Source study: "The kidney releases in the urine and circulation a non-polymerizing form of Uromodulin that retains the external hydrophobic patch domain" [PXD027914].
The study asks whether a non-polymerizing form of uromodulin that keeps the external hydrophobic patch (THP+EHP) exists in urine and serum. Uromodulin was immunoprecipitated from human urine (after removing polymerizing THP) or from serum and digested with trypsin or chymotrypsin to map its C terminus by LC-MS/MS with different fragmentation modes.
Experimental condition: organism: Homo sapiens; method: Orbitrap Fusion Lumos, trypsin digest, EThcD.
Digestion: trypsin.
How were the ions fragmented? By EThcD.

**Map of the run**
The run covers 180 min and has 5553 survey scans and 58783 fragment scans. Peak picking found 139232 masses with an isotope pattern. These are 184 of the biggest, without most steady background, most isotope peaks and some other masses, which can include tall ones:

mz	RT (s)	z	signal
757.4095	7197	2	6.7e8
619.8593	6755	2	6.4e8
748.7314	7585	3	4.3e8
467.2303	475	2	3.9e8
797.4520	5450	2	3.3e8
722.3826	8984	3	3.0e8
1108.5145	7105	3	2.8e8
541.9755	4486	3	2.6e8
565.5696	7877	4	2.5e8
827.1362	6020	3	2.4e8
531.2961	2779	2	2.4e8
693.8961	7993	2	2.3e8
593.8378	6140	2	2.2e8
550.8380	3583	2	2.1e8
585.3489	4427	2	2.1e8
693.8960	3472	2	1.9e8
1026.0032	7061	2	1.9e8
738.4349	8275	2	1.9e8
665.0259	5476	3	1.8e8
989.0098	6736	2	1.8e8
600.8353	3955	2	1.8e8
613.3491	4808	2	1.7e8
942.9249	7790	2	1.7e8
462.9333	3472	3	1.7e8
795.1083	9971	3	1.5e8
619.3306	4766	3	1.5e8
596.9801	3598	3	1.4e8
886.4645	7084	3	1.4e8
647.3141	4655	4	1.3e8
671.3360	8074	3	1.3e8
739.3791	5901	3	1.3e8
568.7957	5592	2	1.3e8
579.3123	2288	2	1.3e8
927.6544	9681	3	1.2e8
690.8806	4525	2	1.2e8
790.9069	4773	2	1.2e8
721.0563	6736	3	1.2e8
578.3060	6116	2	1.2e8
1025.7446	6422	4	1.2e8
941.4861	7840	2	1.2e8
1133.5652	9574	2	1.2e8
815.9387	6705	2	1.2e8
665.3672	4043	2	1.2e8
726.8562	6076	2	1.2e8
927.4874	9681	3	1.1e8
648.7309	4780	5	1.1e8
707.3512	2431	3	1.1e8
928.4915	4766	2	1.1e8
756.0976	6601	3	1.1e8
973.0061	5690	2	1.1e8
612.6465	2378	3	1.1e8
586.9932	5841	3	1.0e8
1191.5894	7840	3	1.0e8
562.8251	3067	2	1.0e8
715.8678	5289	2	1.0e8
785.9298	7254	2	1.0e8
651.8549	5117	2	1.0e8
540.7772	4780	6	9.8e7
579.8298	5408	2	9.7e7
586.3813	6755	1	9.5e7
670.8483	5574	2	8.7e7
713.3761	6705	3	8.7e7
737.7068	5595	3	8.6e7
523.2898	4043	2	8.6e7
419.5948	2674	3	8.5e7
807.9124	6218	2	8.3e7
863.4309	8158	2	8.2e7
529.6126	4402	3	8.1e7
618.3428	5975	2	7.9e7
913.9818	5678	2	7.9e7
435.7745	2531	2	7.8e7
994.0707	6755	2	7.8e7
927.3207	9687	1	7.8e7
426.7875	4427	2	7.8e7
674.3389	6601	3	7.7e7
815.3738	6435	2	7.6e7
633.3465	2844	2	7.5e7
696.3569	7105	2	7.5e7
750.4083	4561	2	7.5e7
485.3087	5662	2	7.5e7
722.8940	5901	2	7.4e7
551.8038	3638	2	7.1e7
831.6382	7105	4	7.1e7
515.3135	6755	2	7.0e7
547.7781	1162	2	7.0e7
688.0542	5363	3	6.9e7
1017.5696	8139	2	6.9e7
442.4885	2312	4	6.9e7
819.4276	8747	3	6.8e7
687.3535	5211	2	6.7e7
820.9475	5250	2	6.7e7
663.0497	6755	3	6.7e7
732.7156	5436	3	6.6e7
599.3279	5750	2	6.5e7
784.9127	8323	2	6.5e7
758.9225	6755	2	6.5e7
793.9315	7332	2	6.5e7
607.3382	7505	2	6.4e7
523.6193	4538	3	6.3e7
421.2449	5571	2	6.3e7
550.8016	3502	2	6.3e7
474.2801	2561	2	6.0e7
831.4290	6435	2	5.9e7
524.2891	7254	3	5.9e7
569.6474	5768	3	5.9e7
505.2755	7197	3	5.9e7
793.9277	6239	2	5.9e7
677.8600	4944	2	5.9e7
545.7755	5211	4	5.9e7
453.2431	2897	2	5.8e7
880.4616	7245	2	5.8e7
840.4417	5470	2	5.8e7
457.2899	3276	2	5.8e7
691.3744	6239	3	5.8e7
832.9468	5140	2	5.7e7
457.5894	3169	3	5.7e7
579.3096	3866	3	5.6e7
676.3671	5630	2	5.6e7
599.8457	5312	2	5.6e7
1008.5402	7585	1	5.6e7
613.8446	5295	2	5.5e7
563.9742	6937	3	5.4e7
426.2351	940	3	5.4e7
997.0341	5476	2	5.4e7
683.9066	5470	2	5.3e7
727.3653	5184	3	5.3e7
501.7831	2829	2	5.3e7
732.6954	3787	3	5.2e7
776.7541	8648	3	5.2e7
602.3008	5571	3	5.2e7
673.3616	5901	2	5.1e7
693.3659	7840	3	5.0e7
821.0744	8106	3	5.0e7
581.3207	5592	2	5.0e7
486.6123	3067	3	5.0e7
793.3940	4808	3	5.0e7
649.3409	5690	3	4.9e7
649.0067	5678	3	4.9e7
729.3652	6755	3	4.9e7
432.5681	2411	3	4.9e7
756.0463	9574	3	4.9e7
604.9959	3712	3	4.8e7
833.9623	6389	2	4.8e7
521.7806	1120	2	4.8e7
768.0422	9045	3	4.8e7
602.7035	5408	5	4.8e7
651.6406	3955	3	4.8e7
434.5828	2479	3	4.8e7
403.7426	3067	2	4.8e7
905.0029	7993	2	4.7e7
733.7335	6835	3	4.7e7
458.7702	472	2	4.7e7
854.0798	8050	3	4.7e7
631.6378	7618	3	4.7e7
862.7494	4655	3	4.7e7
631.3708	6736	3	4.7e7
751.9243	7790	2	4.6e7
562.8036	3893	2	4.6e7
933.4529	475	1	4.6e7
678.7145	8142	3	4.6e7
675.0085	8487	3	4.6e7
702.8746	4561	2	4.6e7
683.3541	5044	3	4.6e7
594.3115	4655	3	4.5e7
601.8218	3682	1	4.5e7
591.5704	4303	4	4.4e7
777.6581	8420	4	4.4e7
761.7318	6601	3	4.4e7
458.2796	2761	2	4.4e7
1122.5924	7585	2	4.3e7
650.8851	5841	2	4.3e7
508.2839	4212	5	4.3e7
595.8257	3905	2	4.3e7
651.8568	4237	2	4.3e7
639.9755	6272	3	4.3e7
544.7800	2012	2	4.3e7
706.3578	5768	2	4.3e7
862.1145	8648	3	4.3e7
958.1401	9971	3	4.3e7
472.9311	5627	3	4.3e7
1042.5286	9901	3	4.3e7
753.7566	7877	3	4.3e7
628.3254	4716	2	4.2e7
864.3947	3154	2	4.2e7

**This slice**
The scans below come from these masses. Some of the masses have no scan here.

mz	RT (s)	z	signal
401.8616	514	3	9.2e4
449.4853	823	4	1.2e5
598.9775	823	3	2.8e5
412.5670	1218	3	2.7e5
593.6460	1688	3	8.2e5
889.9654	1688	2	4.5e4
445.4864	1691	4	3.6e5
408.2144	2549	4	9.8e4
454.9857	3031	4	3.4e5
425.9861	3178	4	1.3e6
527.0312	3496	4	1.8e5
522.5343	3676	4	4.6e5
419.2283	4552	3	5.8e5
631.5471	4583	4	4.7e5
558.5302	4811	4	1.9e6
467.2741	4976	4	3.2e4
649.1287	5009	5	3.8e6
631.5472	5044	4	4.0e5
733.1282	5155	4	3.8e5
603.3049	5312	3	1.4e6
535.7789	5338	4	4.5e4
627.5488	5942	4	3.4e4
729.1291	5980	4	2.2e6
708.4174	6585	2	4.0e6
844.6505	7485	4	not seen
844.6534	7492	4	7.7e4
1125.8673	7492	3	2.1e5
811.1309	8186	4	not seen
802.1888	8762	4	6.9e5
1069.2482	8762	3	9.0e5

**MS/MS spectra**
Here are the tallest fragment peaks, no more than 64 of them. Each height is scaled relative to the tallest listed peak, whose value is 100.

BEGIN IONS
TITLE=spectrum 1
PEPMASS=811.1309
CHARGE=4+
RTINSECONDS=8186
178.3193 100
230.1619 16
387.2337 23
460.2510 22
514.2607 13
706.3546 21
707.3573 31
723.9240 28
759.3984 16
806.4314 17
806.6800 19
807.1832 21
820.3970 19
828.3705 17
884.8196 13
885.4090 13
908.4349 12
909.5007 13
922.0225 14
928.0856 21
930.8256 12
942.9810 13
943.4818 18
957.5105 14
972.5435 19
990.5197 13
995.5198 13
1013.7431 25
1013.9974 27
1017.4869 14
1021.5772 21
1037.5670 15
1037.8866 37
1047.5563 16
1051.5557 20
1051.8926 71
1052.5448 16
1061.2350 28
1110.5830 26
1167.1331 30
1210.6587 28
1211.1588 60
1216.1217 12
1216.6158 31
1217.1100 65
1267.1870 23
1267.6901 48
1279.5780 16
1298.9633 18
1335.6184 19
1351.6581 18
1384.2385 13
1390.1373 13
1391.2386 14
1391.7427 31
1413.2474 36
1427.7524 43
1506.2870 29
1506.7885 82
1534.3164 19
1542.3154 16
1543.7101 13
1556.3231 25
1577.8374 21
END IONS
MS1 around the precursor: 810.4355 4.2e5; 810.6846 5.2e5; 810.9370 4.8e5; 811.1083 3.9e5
Peak annotations:
460.2510  y4
759.3984  y7
1017.4869  z17^2
828.3705  b21^3
928.0856  b24^3
1335.6184  c23^2
Peptide call: KGFDSLNEADDLEEDYLDRAWGLEPTSR
Estimated confidence: weak, 60%

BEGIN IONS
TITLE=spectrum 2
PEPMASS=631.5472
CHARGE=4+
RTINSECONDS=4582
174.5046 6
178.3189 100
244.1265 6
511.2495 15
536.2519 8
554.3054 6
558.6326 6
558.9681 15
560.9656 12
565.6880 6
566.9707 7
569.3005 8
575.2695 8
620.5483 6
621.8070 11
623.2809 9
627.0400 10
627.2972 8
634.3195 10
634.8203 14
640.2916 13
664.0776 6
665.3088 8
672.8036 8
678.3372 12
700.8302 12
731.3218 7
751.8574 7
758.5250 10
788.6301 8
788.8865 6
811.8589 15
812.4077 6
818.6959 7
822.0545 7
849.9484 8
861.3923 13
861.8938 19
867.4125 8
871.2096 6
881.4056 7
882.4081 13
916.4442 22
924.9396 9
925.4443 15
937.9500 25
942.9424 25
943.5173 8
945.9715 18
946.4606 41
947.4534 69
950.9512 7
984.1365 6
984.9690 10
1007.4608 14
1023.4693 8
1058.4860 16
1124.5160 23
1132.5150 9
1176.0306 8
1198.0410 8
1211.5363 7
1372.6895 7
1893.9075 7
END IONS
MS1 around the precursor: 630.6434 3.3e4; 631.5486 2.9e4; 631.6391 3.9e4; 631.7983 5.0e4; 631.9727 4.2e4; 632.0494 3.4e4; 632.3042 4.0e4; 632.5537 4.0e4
Peak annotations:
950.9512  y17^2
700.8302  z12^2
942.9424  z17^2
1007.4608  z18^2
1132.5150  z20^2
1176.0306  z21^2
244.1265  b3
511.2495  c5
640.2916  c6
1023.4693  c10
1124.5160  c11
916.4442  c18^2
984.9690  c19^2
1058.4860  c20^2
627.0400  precursor-H2O^4
Peptide call: VGSSYETPGQTGLSHALEHM[Oxidation]MFK
Estimated confidence: strong, 90%

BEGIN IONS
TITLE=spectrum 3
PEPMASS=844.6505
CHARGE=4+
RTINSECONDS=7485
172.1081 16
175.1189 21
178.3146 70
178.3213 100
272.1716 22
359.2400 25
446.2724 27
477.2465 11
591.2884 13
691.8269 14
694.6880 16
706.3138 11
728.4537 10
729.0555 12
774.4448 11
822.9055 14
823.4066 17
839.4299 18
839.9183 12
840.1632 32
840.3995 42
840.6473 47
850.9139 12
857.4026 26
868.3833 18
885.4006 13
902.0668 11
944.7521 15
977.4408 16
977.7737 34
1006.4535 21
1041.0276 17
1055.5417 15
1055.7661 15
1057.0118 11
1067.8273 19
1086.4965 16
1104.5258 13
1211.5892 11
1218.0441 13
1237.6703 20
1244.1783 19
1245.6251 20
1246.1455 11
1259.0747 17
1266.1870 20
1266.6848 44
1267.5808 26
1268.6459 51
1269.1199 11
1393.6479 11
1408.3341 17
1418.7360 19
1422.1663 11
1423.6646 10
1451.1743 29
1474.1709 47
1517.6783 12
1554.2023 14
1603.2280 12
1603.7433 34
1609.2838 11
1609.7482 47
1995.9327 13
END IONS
Peak annotations:
175.1189  y1
359.2400  y3
446.2724  y4
774.4448  y7
1393.6479  z25^2
1422.1663  z26^2
172.1081  c2
477.2465  c5
591.2884  c7
706.3138  c8
691.8269  c14^2
857.4026  c17^2
1086.4965  c21^2
1474.1709  c28^2
1517.6783  c29^2
1609.7482  c31^2
Peptide call: GPFASGGDHNTLNPAPYSWGQDFNATQVSALR
Estimated confidence: strong, 90%

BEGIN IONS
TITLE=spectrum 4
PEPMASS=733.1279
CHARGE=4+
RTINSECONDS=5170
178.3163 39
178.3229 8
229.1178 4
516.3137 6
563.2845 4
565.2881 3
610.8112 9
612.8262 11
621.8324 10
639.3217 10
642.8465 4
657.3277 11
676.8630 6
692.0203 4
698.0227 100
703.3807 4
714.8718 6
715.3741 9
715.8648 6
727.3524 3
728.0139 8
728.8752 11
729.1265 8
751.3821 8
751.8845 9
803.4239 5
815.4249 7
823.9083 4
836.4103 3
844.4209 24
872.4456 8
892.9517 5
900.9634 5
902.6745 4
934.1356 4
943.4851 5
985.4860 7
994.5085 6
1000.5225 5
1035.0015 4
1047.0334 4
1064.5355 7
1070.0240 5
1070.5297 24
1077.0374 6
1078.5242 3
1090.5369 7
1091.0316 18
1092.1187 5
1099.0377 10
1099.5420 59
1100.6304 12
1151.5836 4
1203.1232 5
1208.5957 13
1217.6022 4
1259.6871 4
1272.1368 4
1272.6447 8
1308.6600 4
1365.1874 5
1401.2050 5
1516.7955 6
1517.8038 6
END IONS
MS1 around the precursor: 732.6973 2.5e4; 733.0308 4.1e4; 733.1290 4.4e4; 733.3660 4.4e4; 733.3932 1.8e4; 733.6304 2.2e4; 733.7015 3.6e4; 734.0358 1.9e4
Peak annotations:
715.8648  y12^2
751.3821  y13^2
844.4209  y14^2
563.2845  y14^3
900.9634  y15^2
715.3741  y18^3
1151.5836  y20^2
943.4851  z8
836.4103  z14^2
892.9517  z15^2
1064.5355  z18^2
1272.1368  z22^2
565.2881  b11^2
621.8324  b12^2
714.8718  b13^2
823.9083  b15^2
516.3137  c5
803.4239  c8
1259.6871  c12
1516.7955  c14
994.5085  c18^2
1070.5297  y9-NH3
612.8262  b12-H2O^2
728.8752  precursor-NH3^4
729.1265  precursor-NH3^4 iso1
751.8845  y13^2 iso1
1272.6447  z22^2 iso1
1517.8038  c14 iso1
Peptide call: EAGIKEGTEITLWAM[Oxidation]PVQRPYNPNAK
Estimated confidence: very strong, 99%

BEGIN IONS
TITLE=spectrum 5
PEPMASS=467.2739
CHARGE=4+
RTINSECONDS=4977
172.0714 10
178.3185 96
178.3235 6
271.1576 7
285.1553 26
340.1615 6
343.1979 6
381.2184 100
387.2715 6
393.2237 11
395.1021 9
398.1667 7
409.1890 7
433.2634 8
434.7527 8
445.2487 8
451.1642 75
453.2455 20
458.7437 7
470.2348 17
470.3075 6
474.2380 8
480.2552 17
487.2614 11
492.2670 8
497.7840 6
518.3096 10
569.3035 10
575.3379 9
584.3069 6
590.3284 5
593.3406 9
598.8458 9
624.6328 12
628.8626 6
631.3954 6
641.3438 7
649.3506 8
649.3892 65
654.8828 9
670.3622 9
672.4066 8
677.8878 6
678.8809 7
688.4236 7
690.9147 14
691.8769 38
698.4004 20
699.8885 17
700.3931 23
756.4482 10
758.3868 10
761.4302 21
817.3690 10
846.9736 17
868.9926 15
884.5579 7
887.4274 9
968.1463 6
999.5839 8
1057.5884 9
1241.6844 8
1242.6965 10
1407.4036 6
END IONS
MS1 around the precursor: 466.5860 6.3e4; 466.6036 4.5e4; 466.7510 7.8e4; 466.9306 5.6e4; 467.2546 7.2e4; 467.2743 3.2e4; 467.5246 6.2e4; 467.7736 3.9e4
Peak annotations:
575.3379  y5
688.4236  y6
649.3892  y12^2
433.2634  y12^3
672.4066  z6
884.5579  z8
999.5839  z9
690.9147  z13^2
470.2348  b4
569.3035  b5
285.1553  b5^2
487.2614  c4
434.7527  c8^2
492.2670  c9^2
654.8828  c12^2
698.4004  c13^2
868.9926  c16^2
846.9736  y16-NH3^2
Peptide call: RTDPVPGKDIVLSLDIK
Estimated confidence: very strong, 99%

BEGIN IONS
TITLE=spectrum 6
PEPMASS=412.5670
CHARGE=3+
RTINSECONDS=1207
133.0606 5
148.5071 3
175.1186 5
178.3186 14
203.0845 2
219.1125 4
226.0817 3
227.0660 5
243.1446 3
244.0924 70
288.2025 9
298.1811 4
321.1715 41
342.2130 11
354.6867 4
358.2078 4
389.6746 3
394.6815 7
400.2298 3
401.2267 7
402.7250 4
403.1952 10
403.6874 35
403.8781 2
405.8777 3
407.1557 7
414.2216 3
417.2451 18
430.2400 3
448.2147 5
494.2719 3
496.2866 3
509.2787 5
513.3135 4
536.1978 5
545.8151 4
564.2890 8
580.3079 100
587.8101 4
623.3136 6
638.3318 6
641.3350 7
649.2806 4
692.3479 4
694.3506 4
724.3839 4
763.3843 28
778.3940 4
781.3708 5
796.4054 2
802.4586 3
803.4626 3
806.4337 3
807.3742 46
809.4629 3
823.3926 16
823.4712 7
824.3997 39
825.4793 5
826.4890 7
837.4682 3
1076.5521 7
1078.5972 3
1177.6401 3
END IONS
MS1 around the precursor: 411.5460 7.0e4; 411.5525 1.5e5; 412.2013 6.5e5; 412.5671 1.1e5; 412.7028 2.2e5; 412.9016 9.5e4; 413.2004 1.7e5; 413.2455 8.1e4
Peak annotations:
175.1186  y1
430.2400  y4
641.3350  y6
321.1715  y6^2
414.2216  z4
724.3839  z7
837.4682  z8
545.8151  z10^2
496.2866  b4
298.1811  b5^2
400.2298  c3
513.3135  c4
823.4712  c7
1078.5972  c10
Peptide call: ERPLVPNSAPR
Estimated confidence: very strong, 99%

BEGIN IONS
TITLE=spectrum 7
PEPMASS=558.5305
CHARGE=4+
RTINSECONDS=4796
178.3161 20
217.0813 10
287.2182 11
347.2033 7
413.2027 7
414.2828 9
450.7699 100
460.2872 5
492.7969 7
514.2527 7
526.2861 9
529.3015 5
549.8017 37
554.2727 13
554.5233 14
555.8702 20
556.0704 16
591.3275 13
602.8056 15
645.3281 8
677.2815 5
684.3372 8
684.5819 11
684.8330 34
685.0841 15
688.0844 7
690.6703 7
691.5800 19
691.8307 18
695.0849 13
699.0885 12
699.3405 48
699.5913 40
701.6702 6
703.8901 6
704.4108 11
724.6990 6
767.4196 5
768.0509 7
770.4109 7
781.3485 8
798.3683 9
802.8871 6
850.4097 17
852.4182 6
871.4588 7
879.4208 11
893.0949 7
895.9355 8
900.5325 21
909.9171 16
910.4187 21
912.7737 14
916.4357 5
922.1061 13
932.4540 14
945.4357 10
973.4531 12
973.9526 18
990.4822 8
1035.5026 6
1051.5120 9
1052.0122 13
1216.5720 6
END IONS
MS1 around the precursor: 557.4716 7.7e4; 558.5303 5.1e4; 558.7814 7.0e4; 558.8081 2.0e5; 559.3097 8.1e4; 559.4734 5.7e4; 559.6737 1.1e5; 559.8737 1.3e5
Peak annotations:
602.8056  y11^2
684.3372  y12^2
850.4097  y15^2
414.2828  z4
973.4531  z17^2
514.2527  b8^2
287.2182  c2
767.4196  c6
1216.5720  c10
781.3485  c13^2
909.9171  c15^2
945.4357  c16^2
1051.5120  c18^2
554.2727  precursor-NH3^4
554.5233  precursor-NH3^4 iso1
910.4187  c15^2 iso1
973.9526  z17^2 iso1
1052.0122  c18^2 iso1
Peptide call: IRDFFANYGDTDEEKAVLK
Estimated confidence: very strong, 99%
Probably mixed in: DTPVIMLTAR [z=2] - b2 217.0813, y3 347.2033, b4 413.2027, y4 460.2872, b5 526.2861, y5 591.3275, y6 704.4108, b7 770.4109, b8 871.4588, y8 900.5325

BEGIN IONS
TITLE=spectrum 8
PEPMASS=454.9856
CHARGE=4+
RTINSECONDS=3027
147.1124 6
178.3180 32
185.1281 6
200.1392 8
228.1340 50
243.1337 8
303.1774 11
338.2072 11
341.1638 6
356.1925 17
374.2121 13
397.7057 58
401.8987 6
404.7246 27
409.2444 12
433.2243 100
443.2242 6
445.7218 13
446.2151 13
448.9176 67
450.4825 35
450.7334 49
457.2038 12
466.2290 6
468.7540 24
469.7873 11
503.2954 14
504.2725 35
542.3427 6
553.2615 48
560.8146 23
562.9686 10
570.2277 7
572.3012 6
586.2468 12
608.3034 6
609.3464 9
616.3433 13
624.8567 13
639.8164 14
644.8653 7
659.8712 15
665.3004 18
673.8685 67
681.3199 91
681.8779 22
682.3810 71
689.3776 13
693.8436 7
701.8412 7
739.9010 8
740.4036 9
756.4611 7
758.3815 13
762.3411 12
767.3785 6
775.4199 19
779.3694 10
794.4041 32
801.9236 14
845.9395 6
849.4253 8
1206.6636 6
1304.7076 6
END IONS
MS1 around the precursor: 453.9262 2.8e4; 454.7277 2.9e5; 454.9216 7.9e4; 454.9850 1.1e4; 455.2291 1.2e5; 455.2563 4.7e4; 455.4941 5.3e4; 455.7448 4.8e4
Peak annotations:
457.2038  y4
586.2468  y5
570.2277  z5
701.8412  z13^2
758.3815  z14^2
616.3433  b11^2
303.1774  c2
503.2954  c4
624.8567  c11^2
689.3776  c12^2
739.9010  c13^2
775.4199  c14^2
562.9686  c15^3
450.4825  precursor-H2O^4
450.7334  precursor-NH3^4
740.4036  c13^2 iso1
Peptide call: ERLSVAHVLPEETAHE
Estimated confidence: very strong, 99%

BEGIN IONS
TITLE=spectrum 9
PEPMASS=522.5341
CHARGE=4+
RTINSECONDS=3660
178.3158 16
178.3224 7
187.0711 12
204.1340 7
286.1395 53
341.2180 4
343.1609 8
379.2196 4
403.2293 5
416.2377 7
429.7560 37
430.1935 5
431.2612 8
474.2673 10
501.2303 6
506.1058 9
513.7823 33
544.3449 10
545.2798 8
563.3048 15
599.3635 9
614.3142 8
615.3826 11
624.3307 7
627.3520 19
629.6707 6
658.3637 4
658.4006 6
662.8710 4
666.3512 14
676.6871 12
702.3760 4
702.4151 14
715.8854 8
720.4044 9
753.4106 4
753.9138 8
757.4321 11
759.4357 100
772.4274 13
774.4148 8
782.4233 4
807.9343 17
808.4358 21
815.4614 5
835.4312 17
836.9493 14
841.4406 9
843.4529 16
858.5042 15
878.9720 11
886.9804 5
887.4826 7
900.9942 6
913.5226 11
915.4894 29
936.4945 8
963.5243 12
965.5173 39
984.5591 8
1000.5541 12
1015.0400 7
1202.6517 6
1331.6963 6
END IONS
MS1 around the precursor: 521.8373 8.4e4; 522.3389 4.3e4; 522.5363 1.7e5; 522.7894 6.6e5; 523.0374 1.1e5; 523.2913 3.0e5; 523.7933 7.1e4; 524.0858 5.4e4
Peak annotations:
886.9804  y16^2
629.6707  y17^3
416.2377  z3
545.2798  z4
658.3637  z5
757.4321  z6
379.2196  z6^2
563.3048  z10^2
627.3520  z11^2
807.9343  z14^2
843.4529  z15^2
878.9720  z16^2
624.3307  z17^3
403.2293  c4
474.2673  c5
720.4044  c7
835.4312  c8
963.5243  c9
1202.6517  c12
1331.6963  c13
666.3512  c13^2
715.8854  c14^2
772.4274  c15^2
836.9493  c16^2
900.9942  c17^2
965.5173  c18^2
887.4826  z7+H
808.4358  z14^2 iso1
Peptide call: LSNAAFVDKAPAEVIEKER
Estimated confidence: very strong, 99%
Probably mixed in: DAVGSALNLGK [z=2] - b2 187.0711, y2 204.1340, b3 286.1395, b4 343.1609, b5 430.1935, y4 431.2612, b6 501.2303, y5 544.3449, b7 614.3142, y6 615.3826, y7 702.4151, y8 759.4357, b9 841.4406, y9 858.5042

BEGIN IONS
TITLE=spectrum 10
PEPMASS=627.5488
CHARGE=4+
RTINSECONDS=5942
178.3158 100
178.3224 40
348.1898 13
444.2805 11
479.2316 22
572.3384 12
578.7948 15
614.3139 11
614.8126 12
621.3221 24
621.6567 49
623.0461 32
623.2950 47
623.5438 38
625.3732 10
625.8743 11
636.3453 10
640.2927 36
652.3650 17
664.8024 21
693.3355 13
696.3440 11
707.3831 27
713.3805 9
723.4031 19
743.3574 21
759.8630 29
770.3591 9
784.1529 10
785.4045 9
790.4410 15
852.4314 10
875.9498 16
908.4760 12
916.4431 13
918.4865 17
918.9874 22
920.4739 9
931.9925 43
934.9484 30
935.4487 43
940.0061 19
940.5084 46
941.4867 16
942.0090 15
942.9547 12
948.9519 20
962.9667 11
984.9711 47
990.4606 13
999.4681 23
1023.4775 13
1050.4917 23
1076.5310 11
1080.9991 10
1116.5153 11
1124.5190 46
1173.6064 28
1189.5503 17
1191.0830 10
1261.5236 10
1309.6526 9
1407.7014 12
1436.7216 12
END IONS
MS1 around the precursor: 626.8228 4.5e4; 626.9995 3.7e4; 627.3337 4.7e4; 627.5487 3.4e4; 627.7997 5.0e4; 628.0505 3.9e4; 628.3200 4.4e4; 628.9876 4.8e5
Compared with scan 2, this peptide measures about 15.99 Da lighter. The peaks in common include scan 2's c6, c10, c11, c18^2 and c19^2. Shifted by that mass, divided by the ion's charge: that scan's c20^2 to 1050.4917, y17^2 to 942.9547, z17^2 to 934.9484, z18^2 to 999.4681.
Peak annotations:
935.4487  y7
942.9547  y17^2
990.4606  z8
743.3574  z13^2
934.9484  z17^2
999.4681  z18^2
1080.9991  z19^2
348.1898  c4
640.2927  c6
1023.4775  c10
1124.5190  c11
759.8630  c15^2
916.4431  c18^2
984.9711  c19^2
1050.4917  c20^2
1189.5503  c22^2
623.0461  precursor-H2O^4
623.2950  precursor-NH3^4
623.5438  precursor-NH3^4 iso1
Peptide call: VGSSYETPGQTGLSHALEHMMFK
Estimated confidence: very strong, 99%

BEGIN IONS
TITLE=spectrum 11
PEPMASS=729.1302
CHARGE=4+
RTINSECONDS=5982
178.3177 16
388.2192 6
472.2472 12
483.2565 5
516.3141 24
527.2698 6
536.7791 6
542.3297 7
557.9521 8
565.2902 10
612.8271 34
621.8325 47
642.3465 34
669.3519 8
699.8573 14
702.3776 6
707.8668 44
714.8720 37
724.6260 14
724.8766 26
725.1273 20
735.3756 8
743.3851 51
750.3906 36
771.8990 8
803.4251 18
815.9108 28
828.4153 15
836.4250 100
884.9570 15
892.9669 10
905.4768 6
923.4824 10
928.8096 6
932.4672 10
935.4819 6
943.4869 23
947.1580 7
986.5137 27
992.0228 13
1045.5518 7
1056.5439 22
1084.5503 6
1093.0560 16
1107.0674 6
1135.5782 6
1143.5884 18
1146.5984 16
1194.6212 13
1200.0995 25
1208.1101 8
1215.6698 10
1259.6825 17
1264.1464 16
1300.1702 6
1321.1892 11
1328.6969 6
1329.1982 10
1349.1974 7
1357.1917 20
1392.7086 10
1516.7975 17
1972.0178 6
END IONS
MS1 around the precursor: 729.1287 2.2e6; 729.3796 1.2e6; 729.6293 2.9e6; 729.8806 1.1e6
Relative to scan 4, this peptide measures about 15.99 Da lighter. The peaks in common include that scan's b11^2, b12^2, b13^2, c5, c8, c12, c14 and z8. Moved by the same mass, divided by the ion's charge: that scan's b15^2 to 815.9108, c18^2 to 986.5137, y12^2 to 707.8668, y13^2 to 743.3851, y14^2 to 836.4250.
Peak annotations:
642.3465  y11^2
707.8668  y12^2
743.3851  y13^2
836.4250  y14^2
557.9521  y14^3
892.9669  y15^2
1143.5884  y20^2
1208.1101  y21^2
1328.6969  y23^2
527.2698  z5
943.4869  z8
472.2472  z8^2
699.8573  z12^2
735.3756  z13^2
828.4153  z14^2
884.9570  z15^2
935.4819  z16^2
992.0228  z17^2
1056.5439  z18^2
1107.0674  z19^2
1135.5782  z20^2
1200.0995  z21^2
1264.1464  z22^2
1349.1974  z24^2
923.4824  z25^3
565.2902  b11^2
621.8325  b12^2
714.8720  b13^2
750.3906  b14^2
815.9108  b15^2
388.2192  c4
516.3141  c5
702.3776  c7
803.4251  c8
932.4672  c9
1045.5518  c10
1146.5984  c11
1259.6825  c12
1516.7975  c14
1972.0178  c18
986.5137  c18^2
1194.6212  c21^2
1300.1702  c23^2
612.8271  b12-H2O^2
724.6260  precursor-H2O^4
724.8766  precursor-NH3^4
725.1273  precursor-NH3^4 iso1
1329.1982  y23^2 iso1
Peptide call: EAGIKEGTEITLWAMPVQRPYNPNAK
Estimated confidence: very strong, 99%

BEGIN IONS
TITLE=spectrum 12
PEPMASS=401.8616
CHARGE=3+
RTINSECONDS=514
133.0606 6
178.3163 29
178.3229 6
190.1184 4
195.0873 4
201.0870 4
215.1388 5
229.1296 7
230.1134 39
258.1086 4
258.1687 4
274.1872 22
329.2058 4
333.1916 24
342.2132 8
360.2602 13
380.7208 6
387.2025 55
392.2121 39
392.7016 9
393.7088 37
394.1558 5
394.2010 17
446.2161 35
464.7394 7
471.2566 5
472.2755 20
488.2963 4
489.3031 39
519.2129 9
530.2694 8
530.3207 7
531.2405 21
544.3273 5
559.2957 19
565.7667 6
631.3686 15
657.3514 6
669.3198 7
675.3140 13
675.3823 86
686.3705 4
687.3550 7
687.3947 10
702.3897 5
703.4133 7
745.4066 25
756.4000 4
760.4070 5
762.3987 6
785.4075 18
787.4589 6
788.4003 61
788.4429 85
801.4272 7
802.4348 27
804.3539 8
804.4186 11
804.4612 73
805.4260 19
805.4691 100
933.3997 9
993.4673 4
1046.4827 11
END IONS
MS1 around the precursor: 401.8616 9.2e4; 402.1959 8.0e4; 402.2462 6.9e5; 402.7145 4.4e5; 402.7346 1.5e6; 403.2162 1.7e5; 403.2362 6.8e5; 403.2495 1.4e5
Peak annotations:
702.3897  y5
530.2694  z4
686.3705  z5
993.4673  z7
565.7667  z8^2
195.0873  b2
519.2129  c4
675.3140  c5
804.3539  c6
933.3997  c7
1046.4827  c8
Peptide call: GHFC[Carbamidomethyl]REELR
Estimated confidence: strong, 90%

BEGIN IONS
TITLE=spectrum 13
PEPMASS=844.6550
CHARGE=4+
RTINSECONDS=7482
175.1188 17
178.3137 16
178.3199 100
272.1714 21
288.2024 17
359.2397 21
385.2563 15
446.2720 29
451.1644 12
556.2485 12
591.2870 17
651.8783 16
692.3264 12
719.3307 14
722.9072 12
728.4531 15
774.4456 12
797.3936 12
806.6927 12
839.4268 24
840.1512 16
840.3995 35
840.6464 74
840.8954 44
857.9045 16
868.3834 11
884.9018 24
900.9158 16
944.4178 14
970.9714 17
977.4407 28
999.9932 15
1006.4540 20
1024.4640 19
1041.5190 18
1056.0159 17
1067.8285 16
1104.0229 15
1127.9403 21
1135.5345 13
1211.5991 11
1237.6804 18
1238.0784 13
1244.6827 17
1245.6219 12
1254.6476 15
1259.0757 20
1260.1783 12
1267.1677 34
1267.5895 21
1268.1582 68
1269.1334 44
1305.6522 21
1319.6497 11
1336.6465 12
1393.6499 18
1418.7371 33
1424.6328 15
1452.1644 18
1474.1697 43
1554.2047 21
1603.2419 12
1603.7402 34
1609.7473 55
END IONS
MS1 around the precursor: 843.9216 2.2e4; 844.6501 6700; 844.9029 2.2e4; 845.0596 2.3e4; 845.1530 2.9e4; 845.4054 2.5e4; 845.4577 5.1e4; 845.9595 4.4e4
Same precursor as scan 3 and at about the same time. Shared peaks include that scan's c7, c28^2, c31^2, y1, y3, y4, y7 and z25^2.
Peak annotations:
175.1188  y1
288.2024  y2
359.2397  y3
446.2720  y4
774.4456  y7
1393.6499  z25^2
1603.2419  z30^2
591.2870  c7
900.9158  c18^2
1424.6328  c27^2
1474.1697  c28^2
1609.7473  c31^2
556.2485  b7-H2O
840.1512  precursor-H2O^4
840.3995  precursor-H2O^4 iso1
840.6464  precursor-H2O^4 iso2
840.8954  precursor-H2O^4 iso3
1603.7402  z30^2 iso1
Peptide call: GPFASGGDHNTLNPAPYSWGQDFNATQVSALR
Estimated confidence: strong, 90%

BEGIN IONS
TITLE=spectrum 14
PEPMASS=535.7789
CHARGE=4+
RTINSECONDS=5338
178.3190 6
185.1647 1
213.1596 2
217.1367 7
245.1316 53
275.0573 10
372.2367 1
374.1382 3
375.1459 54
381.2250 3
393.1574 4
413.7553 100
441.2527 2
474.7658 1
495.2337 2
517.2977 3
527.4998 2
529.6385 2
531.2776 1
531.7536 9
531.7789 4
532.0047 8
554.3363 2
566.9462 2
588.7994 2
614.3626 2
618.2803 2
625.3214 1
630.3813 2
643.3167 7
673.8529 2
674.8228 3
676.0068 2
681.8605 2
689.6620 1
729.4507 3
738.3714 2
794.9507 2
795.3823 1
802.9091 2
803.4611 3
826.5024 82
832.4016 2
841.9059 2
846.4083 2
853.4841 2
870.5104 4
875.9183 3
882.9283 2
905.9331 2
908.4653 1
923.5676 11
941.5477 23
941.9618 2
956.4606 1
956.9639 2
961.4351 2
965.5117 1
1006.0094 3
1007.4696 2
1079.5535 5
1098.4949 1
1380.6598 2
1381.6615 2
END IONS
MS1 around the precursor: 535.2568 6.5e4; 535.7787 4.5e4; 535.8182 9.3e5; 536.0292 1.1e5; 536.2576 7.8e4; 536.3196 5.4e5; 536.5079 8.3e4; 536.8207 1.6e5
Peak annotations:
625.3214  y10^2
681.8605  y11^2
643.3167  y16^3
381.2250  z6^2
531.7789  z8^2
588.7994  z9^2
673.8529  z11^2
738.3714  z12^2
882.9283  z15^2
956.4606  z16^2
213.1596  b2
965.5117  c9
1079.5535  c10
1380.6598  c12
941.9618  c16^2
1006.0094  c17^2
846.4083  y14-H2O^2
185.1647  a2
531.2776  precursor-H2O^4
956.9639  z16^2 iso1
1381.6615  c12 iso1
Peptide call: VLFAMSELGNDWNKPYKK
Estimated confidence: strong, 90%

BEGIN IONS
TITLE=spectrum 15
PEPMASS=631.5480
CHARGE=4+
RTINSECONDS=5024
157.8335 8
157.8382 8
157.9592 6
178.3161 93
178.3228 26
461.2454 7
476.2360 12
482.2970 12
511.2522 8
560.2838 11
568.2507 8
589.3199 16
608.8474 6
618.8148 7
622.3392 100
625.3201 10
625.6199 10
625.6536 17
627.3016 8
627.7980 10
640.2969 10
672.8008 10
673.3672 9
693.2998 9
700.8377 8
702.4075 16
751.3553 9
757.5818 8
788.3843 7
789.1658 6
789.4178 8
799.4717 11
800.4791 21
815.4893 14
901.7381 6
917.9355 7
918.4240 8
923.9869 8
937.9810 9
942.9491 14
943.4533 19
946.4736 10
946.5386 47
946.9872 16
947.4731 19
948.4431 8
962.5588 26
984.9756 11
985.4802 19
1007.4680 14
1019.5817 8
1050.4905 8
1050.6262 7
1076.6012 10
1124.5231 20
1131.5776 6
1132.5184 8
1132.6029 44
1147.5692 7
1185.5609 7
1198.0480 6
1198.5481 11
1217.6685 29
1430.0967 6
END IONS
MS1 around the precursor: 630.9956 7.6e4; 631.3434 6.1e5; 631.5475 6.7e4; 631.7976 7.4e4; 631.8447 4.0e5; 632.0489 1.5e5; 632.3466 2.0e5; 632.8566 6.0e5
The same precursor as scan 2, but 7 min later. A modification may sit on another residue here, which would move the fragments between the two sites. Shared peaks include that scan's c5, c6, c11, c19^2, z12^2, z17^2, z18^2 and z20^2.
Peak annotations:
693.2998  z5
700.8377  z12^2
942.9491  z17^2
1007.4680  z18^2
1132.5184  z20^2
751.3553  b15^2
511.2522  c5
640.2969  c6
1124.5231  c11
984.9756  c19^2
1050.4905  c20^2
943.4533  z17^2 iso1
985.4802  c19^2 iso1
Peptide call: VGSSYETPGQTGLSHALEHMM[Oxidation]FK
Estimated confidence: moderate, 80%
Next best: VGSSYETPGQTGLSHALEHM[Oxidation]MFK, very weak, 10%
Probably mixed in: ANGGFLILEAEK [z=2] - y4 476.2360, b6 560.2838, y5 589.3199, b7 673.3672, y6 702.4075, y7 815.4893, y8 962.5588, y9 1019.5817, y10 1076.6012

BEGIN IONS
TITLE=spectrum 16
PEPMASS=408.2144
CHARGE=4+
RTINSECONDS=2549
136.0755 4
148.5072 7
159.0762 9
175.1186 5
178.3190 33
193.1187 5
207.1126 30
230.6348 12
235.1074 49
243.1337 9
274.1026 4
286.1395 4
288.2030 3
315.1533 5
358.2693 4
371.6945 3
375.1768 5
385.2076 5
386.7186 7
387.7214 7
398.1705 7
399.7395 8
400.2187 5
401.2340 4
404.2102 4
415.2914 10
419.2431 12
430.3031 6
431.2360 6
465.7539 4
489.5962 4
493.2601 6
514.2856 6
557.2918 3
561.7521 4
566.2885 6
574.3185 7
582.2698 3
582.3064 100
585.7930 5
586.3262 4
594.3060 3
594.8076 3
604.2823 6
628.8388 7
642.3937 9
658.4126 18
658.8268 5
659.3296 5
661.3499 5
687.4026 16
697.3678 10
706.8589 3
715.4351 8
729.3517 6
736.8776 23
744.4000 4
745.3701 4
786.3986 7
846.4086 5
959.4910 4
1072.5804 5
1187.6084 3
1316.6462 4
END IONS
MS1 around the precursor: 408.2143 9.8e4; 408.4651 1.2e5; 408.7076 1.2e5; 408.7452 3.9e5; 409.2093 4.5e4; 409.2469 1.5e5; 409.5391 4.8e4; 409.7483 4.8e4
Peak annotations:
175.1186  y1
230.6348  y3^2
401.2340  y6^2
465.7539  y7^2
586.3262  y9^2
489.5962  y12^3
514.2856  z8^2
628.8388  z10^2
697.3678  z11^2
585.7930  b10^2
375.1768  c3
604.2823  c5
846.4086  c7
959.4910  c8
1072.5804  c9
1187.6084  c10
594.3060  c10^2
1316.6462  c11
658.8268  c11^2
736.8776  c12^2
136.0755  Imm-Y
594.8076  c10^2 iso1
659.3296  c11^2 iso1
Peptide call: YGHTQLELLDERR
Estimated confidence: very strong, 99%
Probably mixed in: TGDIGLLK [z=2] - b2 159.0762, b3 274.1026, y4 430.3031, b6 557.2918, y6 658.4126, y7 715.4351

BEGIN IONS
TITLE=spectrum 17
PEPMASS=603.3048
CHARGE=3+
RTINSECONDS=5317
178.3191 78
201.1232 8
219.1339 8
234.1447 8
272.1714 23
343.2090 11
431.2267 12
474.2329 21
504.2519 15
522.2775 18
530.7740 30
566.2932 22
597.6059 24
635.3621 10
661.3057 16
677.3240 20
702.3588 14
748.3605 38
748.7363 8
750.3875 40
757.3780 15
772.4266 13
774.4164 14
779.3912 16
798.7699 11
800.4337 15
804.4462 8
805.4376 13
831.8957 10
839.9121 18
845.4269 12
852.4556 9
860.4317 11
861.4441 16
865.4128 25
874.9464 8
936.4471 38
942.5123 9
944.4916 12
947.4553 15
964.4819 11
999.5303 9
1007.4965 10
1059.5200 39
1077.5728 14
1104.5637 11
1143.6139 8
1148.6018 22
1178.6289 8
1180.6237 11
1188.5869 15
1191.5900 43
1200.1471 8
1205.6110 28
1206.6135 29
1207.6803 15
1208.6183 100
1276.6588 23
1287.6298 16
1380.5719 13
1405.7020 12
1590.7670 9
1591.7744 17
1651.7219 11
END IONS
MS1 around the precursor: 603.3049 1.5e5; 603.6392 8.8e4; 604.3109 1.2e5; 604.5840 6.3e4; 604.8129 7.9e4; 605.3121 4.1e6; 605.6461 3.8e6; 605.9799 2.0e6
Peak annotations:
234.1447  y2
677.3240  y5
748.3605  y6
861.4441  y7
431.2267  y7^2
661.3057  z5
845.4269  z7
944.4916  z8
1059.5200  z9
1287.6298  z11
779.3912  z13^2
947.4553  b8
474.2329  b8^2
530.7740  b9^2
566.2932  b10^2
522.2775  c4
635.3621  c5
750.3875  c6
865.4128  c7
964.4819  c8
1077.5728  c9
1148.6018  c10
1276.6588  c11
1405.7020  c12
1591.7744  c13
839.9121  c14^2
219.1339  z2+H
1590.7670  c13-H
Peptide call: AYNRLDDVLAQEWSK
Estimated confidence: very strong, 99%

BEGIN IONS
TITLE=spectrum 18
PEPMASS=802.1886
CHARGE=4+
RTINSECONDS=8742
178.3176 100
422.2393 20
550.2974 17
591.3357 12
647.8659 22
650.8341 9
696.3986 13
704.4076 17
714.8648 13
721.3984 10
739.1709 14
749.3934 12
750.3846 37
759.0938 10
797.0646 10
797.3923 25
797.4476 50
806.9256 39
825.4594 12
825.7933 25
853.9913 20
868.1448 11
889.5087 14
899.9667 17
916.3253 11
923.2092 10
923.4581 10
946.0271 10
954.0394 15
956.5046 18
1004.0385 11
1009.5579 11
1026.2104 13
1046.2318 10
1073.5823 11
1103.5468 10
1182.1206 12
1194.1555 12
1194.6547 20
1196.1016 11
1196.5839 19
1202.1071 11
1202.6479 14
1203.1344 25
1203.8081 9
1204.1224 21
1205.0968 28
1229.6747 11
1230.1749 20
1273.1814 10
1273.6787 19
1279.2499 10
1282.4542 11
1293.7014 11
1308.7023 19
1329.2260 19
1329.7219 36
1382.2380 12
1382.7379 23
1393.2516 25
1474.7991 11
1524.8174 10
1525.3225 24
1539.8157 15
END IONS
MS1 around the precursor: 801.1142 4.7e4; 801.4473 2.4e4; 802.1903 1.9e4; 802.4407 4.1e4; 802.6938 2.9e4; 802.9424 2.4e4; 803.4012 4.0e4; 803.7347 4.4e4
Peak annotations:
647.8659  y12^2
704.4076  y13^2
797.4476  y14^2
853.9913  y15^2
889.5087  y16^2
721.3984  y19^3
759.0938  y20^3
825.4594  y22^3
868.1448  y23^3
591.3357  z5
696.3986  z13^2
1009.5579  z18^2
1073.5823  z19^2
1194.1555  z21^2
1229.6747  z22^2
1293.7014  z23^2
1329.2260  z24^2
1393.2516  z25^2
1026.2104  z27^3
422.2393  c3
550.2974  c4
749.3934  c6
1273.1814  c22^2
1308.7023  c23^2
1382.2380  c24^2
1524.8174  c27^2
825.7933  y22^3 iso1
1194.6547  z21^2 iso1
1230.1749  z22^2 iso1
1273.6787  c22^2 iso1
1329.7219  z24^2 iso1
1382.7379  c24^2 iso1
1525.3225  c27^2 iso1
Peptide call: LYQQAQAQIQQQALWLPLAHPTAFALTR
Estimated confidence: very strong, 99%

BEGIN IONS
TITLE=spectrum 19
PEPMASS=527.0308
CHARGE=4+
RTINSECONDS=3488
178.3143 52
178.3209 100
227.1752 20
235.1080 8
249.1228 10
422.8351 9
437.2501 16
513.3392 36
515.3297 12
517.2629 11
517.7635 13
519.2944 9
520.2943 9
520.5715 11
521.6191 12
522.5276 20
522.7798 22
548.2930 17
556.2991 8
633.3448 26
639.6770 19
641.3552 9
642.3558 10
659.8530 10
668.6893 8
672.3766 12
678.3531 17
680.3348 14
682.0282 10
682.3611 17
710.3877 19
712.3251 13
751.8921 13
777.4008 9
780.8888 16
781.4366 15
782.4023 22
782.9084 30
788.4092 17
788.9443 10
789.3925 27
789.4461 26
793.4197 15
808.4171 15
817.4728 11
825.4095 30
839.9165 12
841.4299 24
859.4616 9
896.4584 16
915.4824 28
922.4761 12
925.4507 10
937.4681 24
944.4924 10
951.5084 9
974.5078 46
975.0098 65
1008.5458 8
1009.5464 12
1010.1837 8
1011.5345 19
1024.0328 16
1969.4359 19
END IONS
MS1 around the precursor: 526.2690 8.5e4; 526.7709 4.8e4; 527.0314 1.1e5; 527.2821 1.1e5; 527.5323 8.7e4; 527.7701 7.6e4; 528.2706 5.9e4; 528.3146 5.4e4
Peak annotations:
556.2991  y10^2
641.3552  y12^2
859.4616  y15^2
639.6770  y17^3
668.6893  y18^3
788.4092  z7
548.2930  z10^2
633.3448  z12^2
915.4824  z16^2
841.4299  c7
1011.5345  c9
659.8530  c12^2
782.4023  c15^2
839.9165  c16^2
896.4584  c17^2
974.5078  c18^2
517.2629  b10-H2O^2
522.5276  precursor-H2O^4
517.7635  b10-H2O^2 iso1
522.7798  precursor-H2O^4 iso1
782.9084  c15^2 iso1
975.0098  c18^2 iso1
Peptide call: TSAQWLHAVGIHSASDLRR
Estimated confidence: very strong, 99%

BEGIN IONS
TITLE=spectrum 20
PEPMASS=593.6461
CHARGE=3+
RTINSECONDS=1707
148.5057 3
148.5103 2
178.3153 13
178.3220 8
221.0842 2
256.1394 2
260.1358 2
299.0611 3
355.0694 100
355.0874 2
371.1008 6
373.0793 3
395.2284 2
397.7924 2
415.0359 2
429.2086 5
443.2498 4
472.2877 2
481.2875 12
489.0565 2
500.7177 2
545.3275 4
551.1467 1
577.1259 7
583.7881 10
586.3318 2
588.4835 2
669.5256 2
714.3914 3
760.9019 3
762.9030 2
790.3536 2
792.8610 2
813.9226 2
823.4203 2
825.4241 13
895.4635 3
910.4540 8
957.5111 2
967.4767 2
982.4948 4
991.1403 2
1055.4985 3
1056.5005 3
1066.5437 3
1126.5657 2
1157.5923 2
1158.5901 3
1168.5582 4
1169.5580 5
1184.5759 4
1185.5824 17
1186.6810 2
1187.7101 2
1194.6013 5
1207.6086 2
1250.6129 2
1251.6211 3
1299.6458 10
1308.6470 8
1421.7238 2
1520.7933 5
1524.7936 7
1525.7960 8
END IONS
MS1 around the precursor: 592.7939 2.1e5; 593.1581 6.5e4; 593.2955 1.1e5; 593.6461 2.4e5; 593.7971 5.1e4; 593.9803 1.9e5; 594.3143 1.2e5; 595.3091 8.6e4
Peak annotations:
545.3275  y5
260.1358  z2
472.2877  z4
586.3318  z6
714.3914  z7
957.5111  z10
1299.6458  z13
1524.7936  z15
762.9030  z15^2
256.1394  c2
481.2875  c4
823.4203  c7
910.4540  c8
967.4767  c9
1066.5437  c10
1194.6013  c11
1251.6211  c12
1308.6470  c13
1421.7238  c14
1520.7933  c15
760.9019  c15^2
825.4241  c16^2
1525.7960  z15+H
1250.6129  c12-H
Peptide call: HTKPNPMSGVQGGIVEK
Estimated confidence: very strong, 99%

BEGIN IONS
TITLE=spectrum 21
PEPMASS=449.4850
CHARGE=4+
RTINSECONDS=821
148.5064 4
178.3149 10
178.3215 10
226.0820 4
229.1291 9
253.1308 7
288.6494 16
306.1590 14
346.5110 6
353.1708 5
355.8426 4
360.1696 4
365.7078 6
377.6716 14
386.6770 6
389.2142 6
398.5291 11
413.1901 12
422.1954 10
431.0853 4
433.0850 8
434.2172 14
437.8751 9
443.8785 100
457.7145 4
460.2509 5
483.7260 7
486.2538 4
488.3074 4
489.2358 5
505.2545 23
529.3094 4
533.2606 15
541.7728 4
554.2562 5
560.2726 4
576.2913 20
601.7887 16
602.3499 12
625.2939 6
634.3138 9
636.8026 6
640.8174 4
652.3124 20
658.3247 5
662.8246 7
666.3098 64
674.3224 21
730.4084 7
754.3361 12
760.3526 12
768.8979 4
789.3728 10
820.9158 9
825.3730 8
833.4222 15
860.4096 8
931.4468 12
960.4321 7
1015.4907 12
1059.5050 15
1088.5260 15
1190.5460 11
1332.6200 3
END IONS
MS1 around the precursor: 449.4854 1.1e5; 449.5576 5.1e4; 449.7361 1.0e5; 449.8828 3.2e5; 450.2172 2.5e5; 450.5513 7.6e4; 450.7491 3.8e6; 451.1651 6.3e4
Peak annotations:
488.3074  y4
602.3499  y6
730.4084  y7
365.7078  y7^2
529.3094  z5
658.3247  z13^2
483.7260  b9^2
533.2606  b10^2
355.8426  b10^3
398.5291  b11^3
541.7728  c10^2
634.3138  c12^2
662.8246  c13^2
768.8979  c15^2
833.4222  c16^2
820.9158  y16-NH3^2
Peptide call: HTKPNPM[Oxidation]SGVQGGIVEK
Estimated confidence: very strong, 99%

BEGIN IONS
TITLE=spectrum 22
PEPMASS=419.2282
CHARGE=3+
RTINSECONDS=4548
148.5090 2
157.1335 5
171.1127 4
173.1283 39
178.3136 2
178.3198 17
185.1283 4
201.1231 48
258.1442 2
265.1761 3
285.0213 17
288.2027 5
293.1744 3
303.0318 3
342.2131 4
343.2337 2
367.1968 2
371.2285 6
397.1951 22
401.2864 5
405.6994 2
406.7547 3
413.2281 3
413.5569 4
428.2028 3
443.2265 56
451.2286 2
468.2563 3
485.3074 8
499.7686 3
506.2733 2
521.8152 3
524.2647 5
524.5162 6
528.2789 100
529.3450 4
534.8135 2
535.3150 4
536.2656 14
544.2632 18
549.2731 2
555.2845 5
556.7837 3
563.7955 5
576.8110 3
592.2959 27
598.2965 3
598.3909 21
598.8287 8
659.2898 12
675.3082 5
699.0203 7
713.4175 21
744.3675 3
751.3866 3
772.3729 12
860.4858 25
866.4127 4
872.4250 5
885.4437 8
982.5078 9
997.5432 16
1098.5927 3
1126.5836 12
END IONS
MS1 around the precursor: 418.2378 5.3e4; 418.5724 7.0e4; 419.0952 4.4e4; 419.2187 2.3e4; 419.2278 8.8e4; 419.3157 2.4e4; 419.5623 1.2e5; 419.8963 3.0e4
Peak annotations:
675.3082  y5
885.4437  y7
443.2265  y7^2
499.7686  y8^2
528.2789  y9^2
397.1951  z3
544.2632  z4
659.2898  z5
772.3729  z6
982.5078  z8
576.8110  z10^2
201.1231  b2
258.1442  b3
371.2285  b4
555.2845  b10^2
485.3074  c5
598.3909  c6
713.4175  c7
860.4858  c8
997.5432  c9
1126.5836  c10
563.7955  c10^2
173.1283  a2
343.2337  a4
171.1127  internal-LG
Peptide call: SLGIPLDFHEK
Estimated confidence: very strong, 99%

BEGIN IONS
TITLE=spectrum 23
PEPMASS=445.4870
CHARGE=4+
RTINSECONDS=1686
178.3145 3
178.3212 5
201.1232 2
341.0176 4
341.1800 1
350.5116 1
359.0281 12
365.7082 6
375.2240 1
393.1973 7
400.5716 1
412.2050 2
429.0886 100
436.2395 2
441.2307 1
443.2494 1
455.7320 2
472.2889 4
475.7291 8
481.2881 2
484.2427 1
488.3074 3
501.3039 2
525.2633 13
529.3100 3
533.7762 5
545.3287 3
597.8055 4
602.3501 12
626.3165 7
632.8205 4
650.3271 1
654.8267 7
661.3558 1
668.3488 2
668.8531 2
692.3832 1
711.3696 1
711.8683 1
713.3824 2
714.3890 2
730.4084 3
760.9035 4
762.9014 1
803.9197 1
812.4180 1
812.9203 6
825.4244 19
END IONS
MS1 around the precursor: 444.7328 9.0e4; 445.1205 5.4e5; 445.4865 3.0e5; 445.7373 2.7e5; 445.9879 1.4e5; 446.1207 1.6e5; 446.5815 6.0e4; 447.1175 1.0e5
The same neutral mass as scan 20, at another charge and at about the same time. The peaks in common include scan 20's c4, c15^2, c16^2, y5, z4, z7 and z15^2.
Peak annotations:
375.2240  y3
488.3074  y4
545.3287  y5
602.3501  y6
730.4084  y7
365.7082  y7^2
472.2889  z4
529.3100  z5
714.3890  z7
650.3271  z13^2
762.9014  z15^2
475.7291  b9^2
525.2633  b10^2
350.5116  b10^3
393.1973  b11^3
412.2050  b12^3
481.2881  c4
692.3832  c6
455.7320  c8^2
484.2427  c9^2
533.7762  c10^2
597.8055  c11^2
626.3165  c12^2
654.8267  c13^2
711.3696  c14^2
760.9035  c15^2
825.4244  c16^2
713.3824  y7-NH3
812.9203  y16-NH3^2
441.2307  precursor-NH3^4
711.8683  c14^2 iso1
Peptide call: HTKPNPMSGVQGGIVEK
Estimated confidence: strong, 85%
Next best: HTKPNPM[Oxidation]AGVQGGIVEK, very weak, 15%

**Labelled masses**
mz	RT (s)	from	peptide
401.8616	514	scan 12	GHFC[Carbamidomethyl]REELR
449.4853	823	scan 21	HTKPNPM[Oxidation]SGVQGGIVEK
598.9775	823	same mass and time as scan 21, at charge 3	HTKPNPM[Oxidation]SGVQGGIVEK
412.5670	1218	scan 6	ERPLVPNSAPR
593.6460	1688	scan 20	HTKPNPMSGVQGGIVEK
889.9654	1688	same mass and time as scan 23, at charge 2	HTKPNPMSGVQGGIVEK
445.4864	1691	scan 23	HTKPNPMSGVQGGIVEK
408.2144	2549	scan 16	YGHTQLELLDERR
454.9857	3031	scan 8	ERLSVAHVLPEETAHE
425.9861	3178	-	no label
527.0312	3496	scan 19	TSAQWLHAVGIHSASDLRR
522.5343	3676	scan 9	LSNAAFVDKAPAEVIEKER
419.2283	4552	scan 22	SLGIPLDFHEK
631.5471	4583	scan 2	VGSSYETPGQTGLSHALEHM[Oxidation]MFK
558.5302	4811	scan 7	IRDFFANYGDTDEEKAVLK
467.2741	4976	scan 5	RTDPVPGKDIVLSLDIK
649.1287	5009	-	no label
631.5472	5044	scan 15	VGSSYETPGQTGLSHALEHMM[Oxidation]FK (site uncertain)
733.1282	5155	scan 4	EAGIKEGTEITLWAM[Oxidation]PVQRPYNPNAK
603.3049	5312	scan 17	AYNRLDDVLAQEWSK
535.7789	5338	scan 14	VLFAMSELGNDWNKPYKK
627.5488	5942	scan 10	VGSSYETPGQTGLSHALEHMMFK
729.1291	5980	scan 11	EAGIKEGTEITLWAMPVQRPYNPNAK
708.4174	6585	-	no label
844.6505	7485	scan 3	GPFASGGDHNTLNPAPYSWGQDFNATQVSALR
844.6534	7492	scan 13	GPFASGGDHNTLNPAPYSWGQDFNATQVSALR
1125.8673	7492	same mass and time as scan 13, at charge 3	GPFASGGDHNTLNPAPYSWGQDFNATQVSALR
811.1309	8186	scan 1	KGFDSLNEADDLEEDYLDRAWGLEPTSR (uncertain)
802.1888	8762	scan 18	LYQQAQAQIQQQALWLPLAHPTAFALTR
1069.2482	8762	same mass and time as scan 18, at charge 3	LYQQAQAQIQQQALWLPLAHPTAFALTR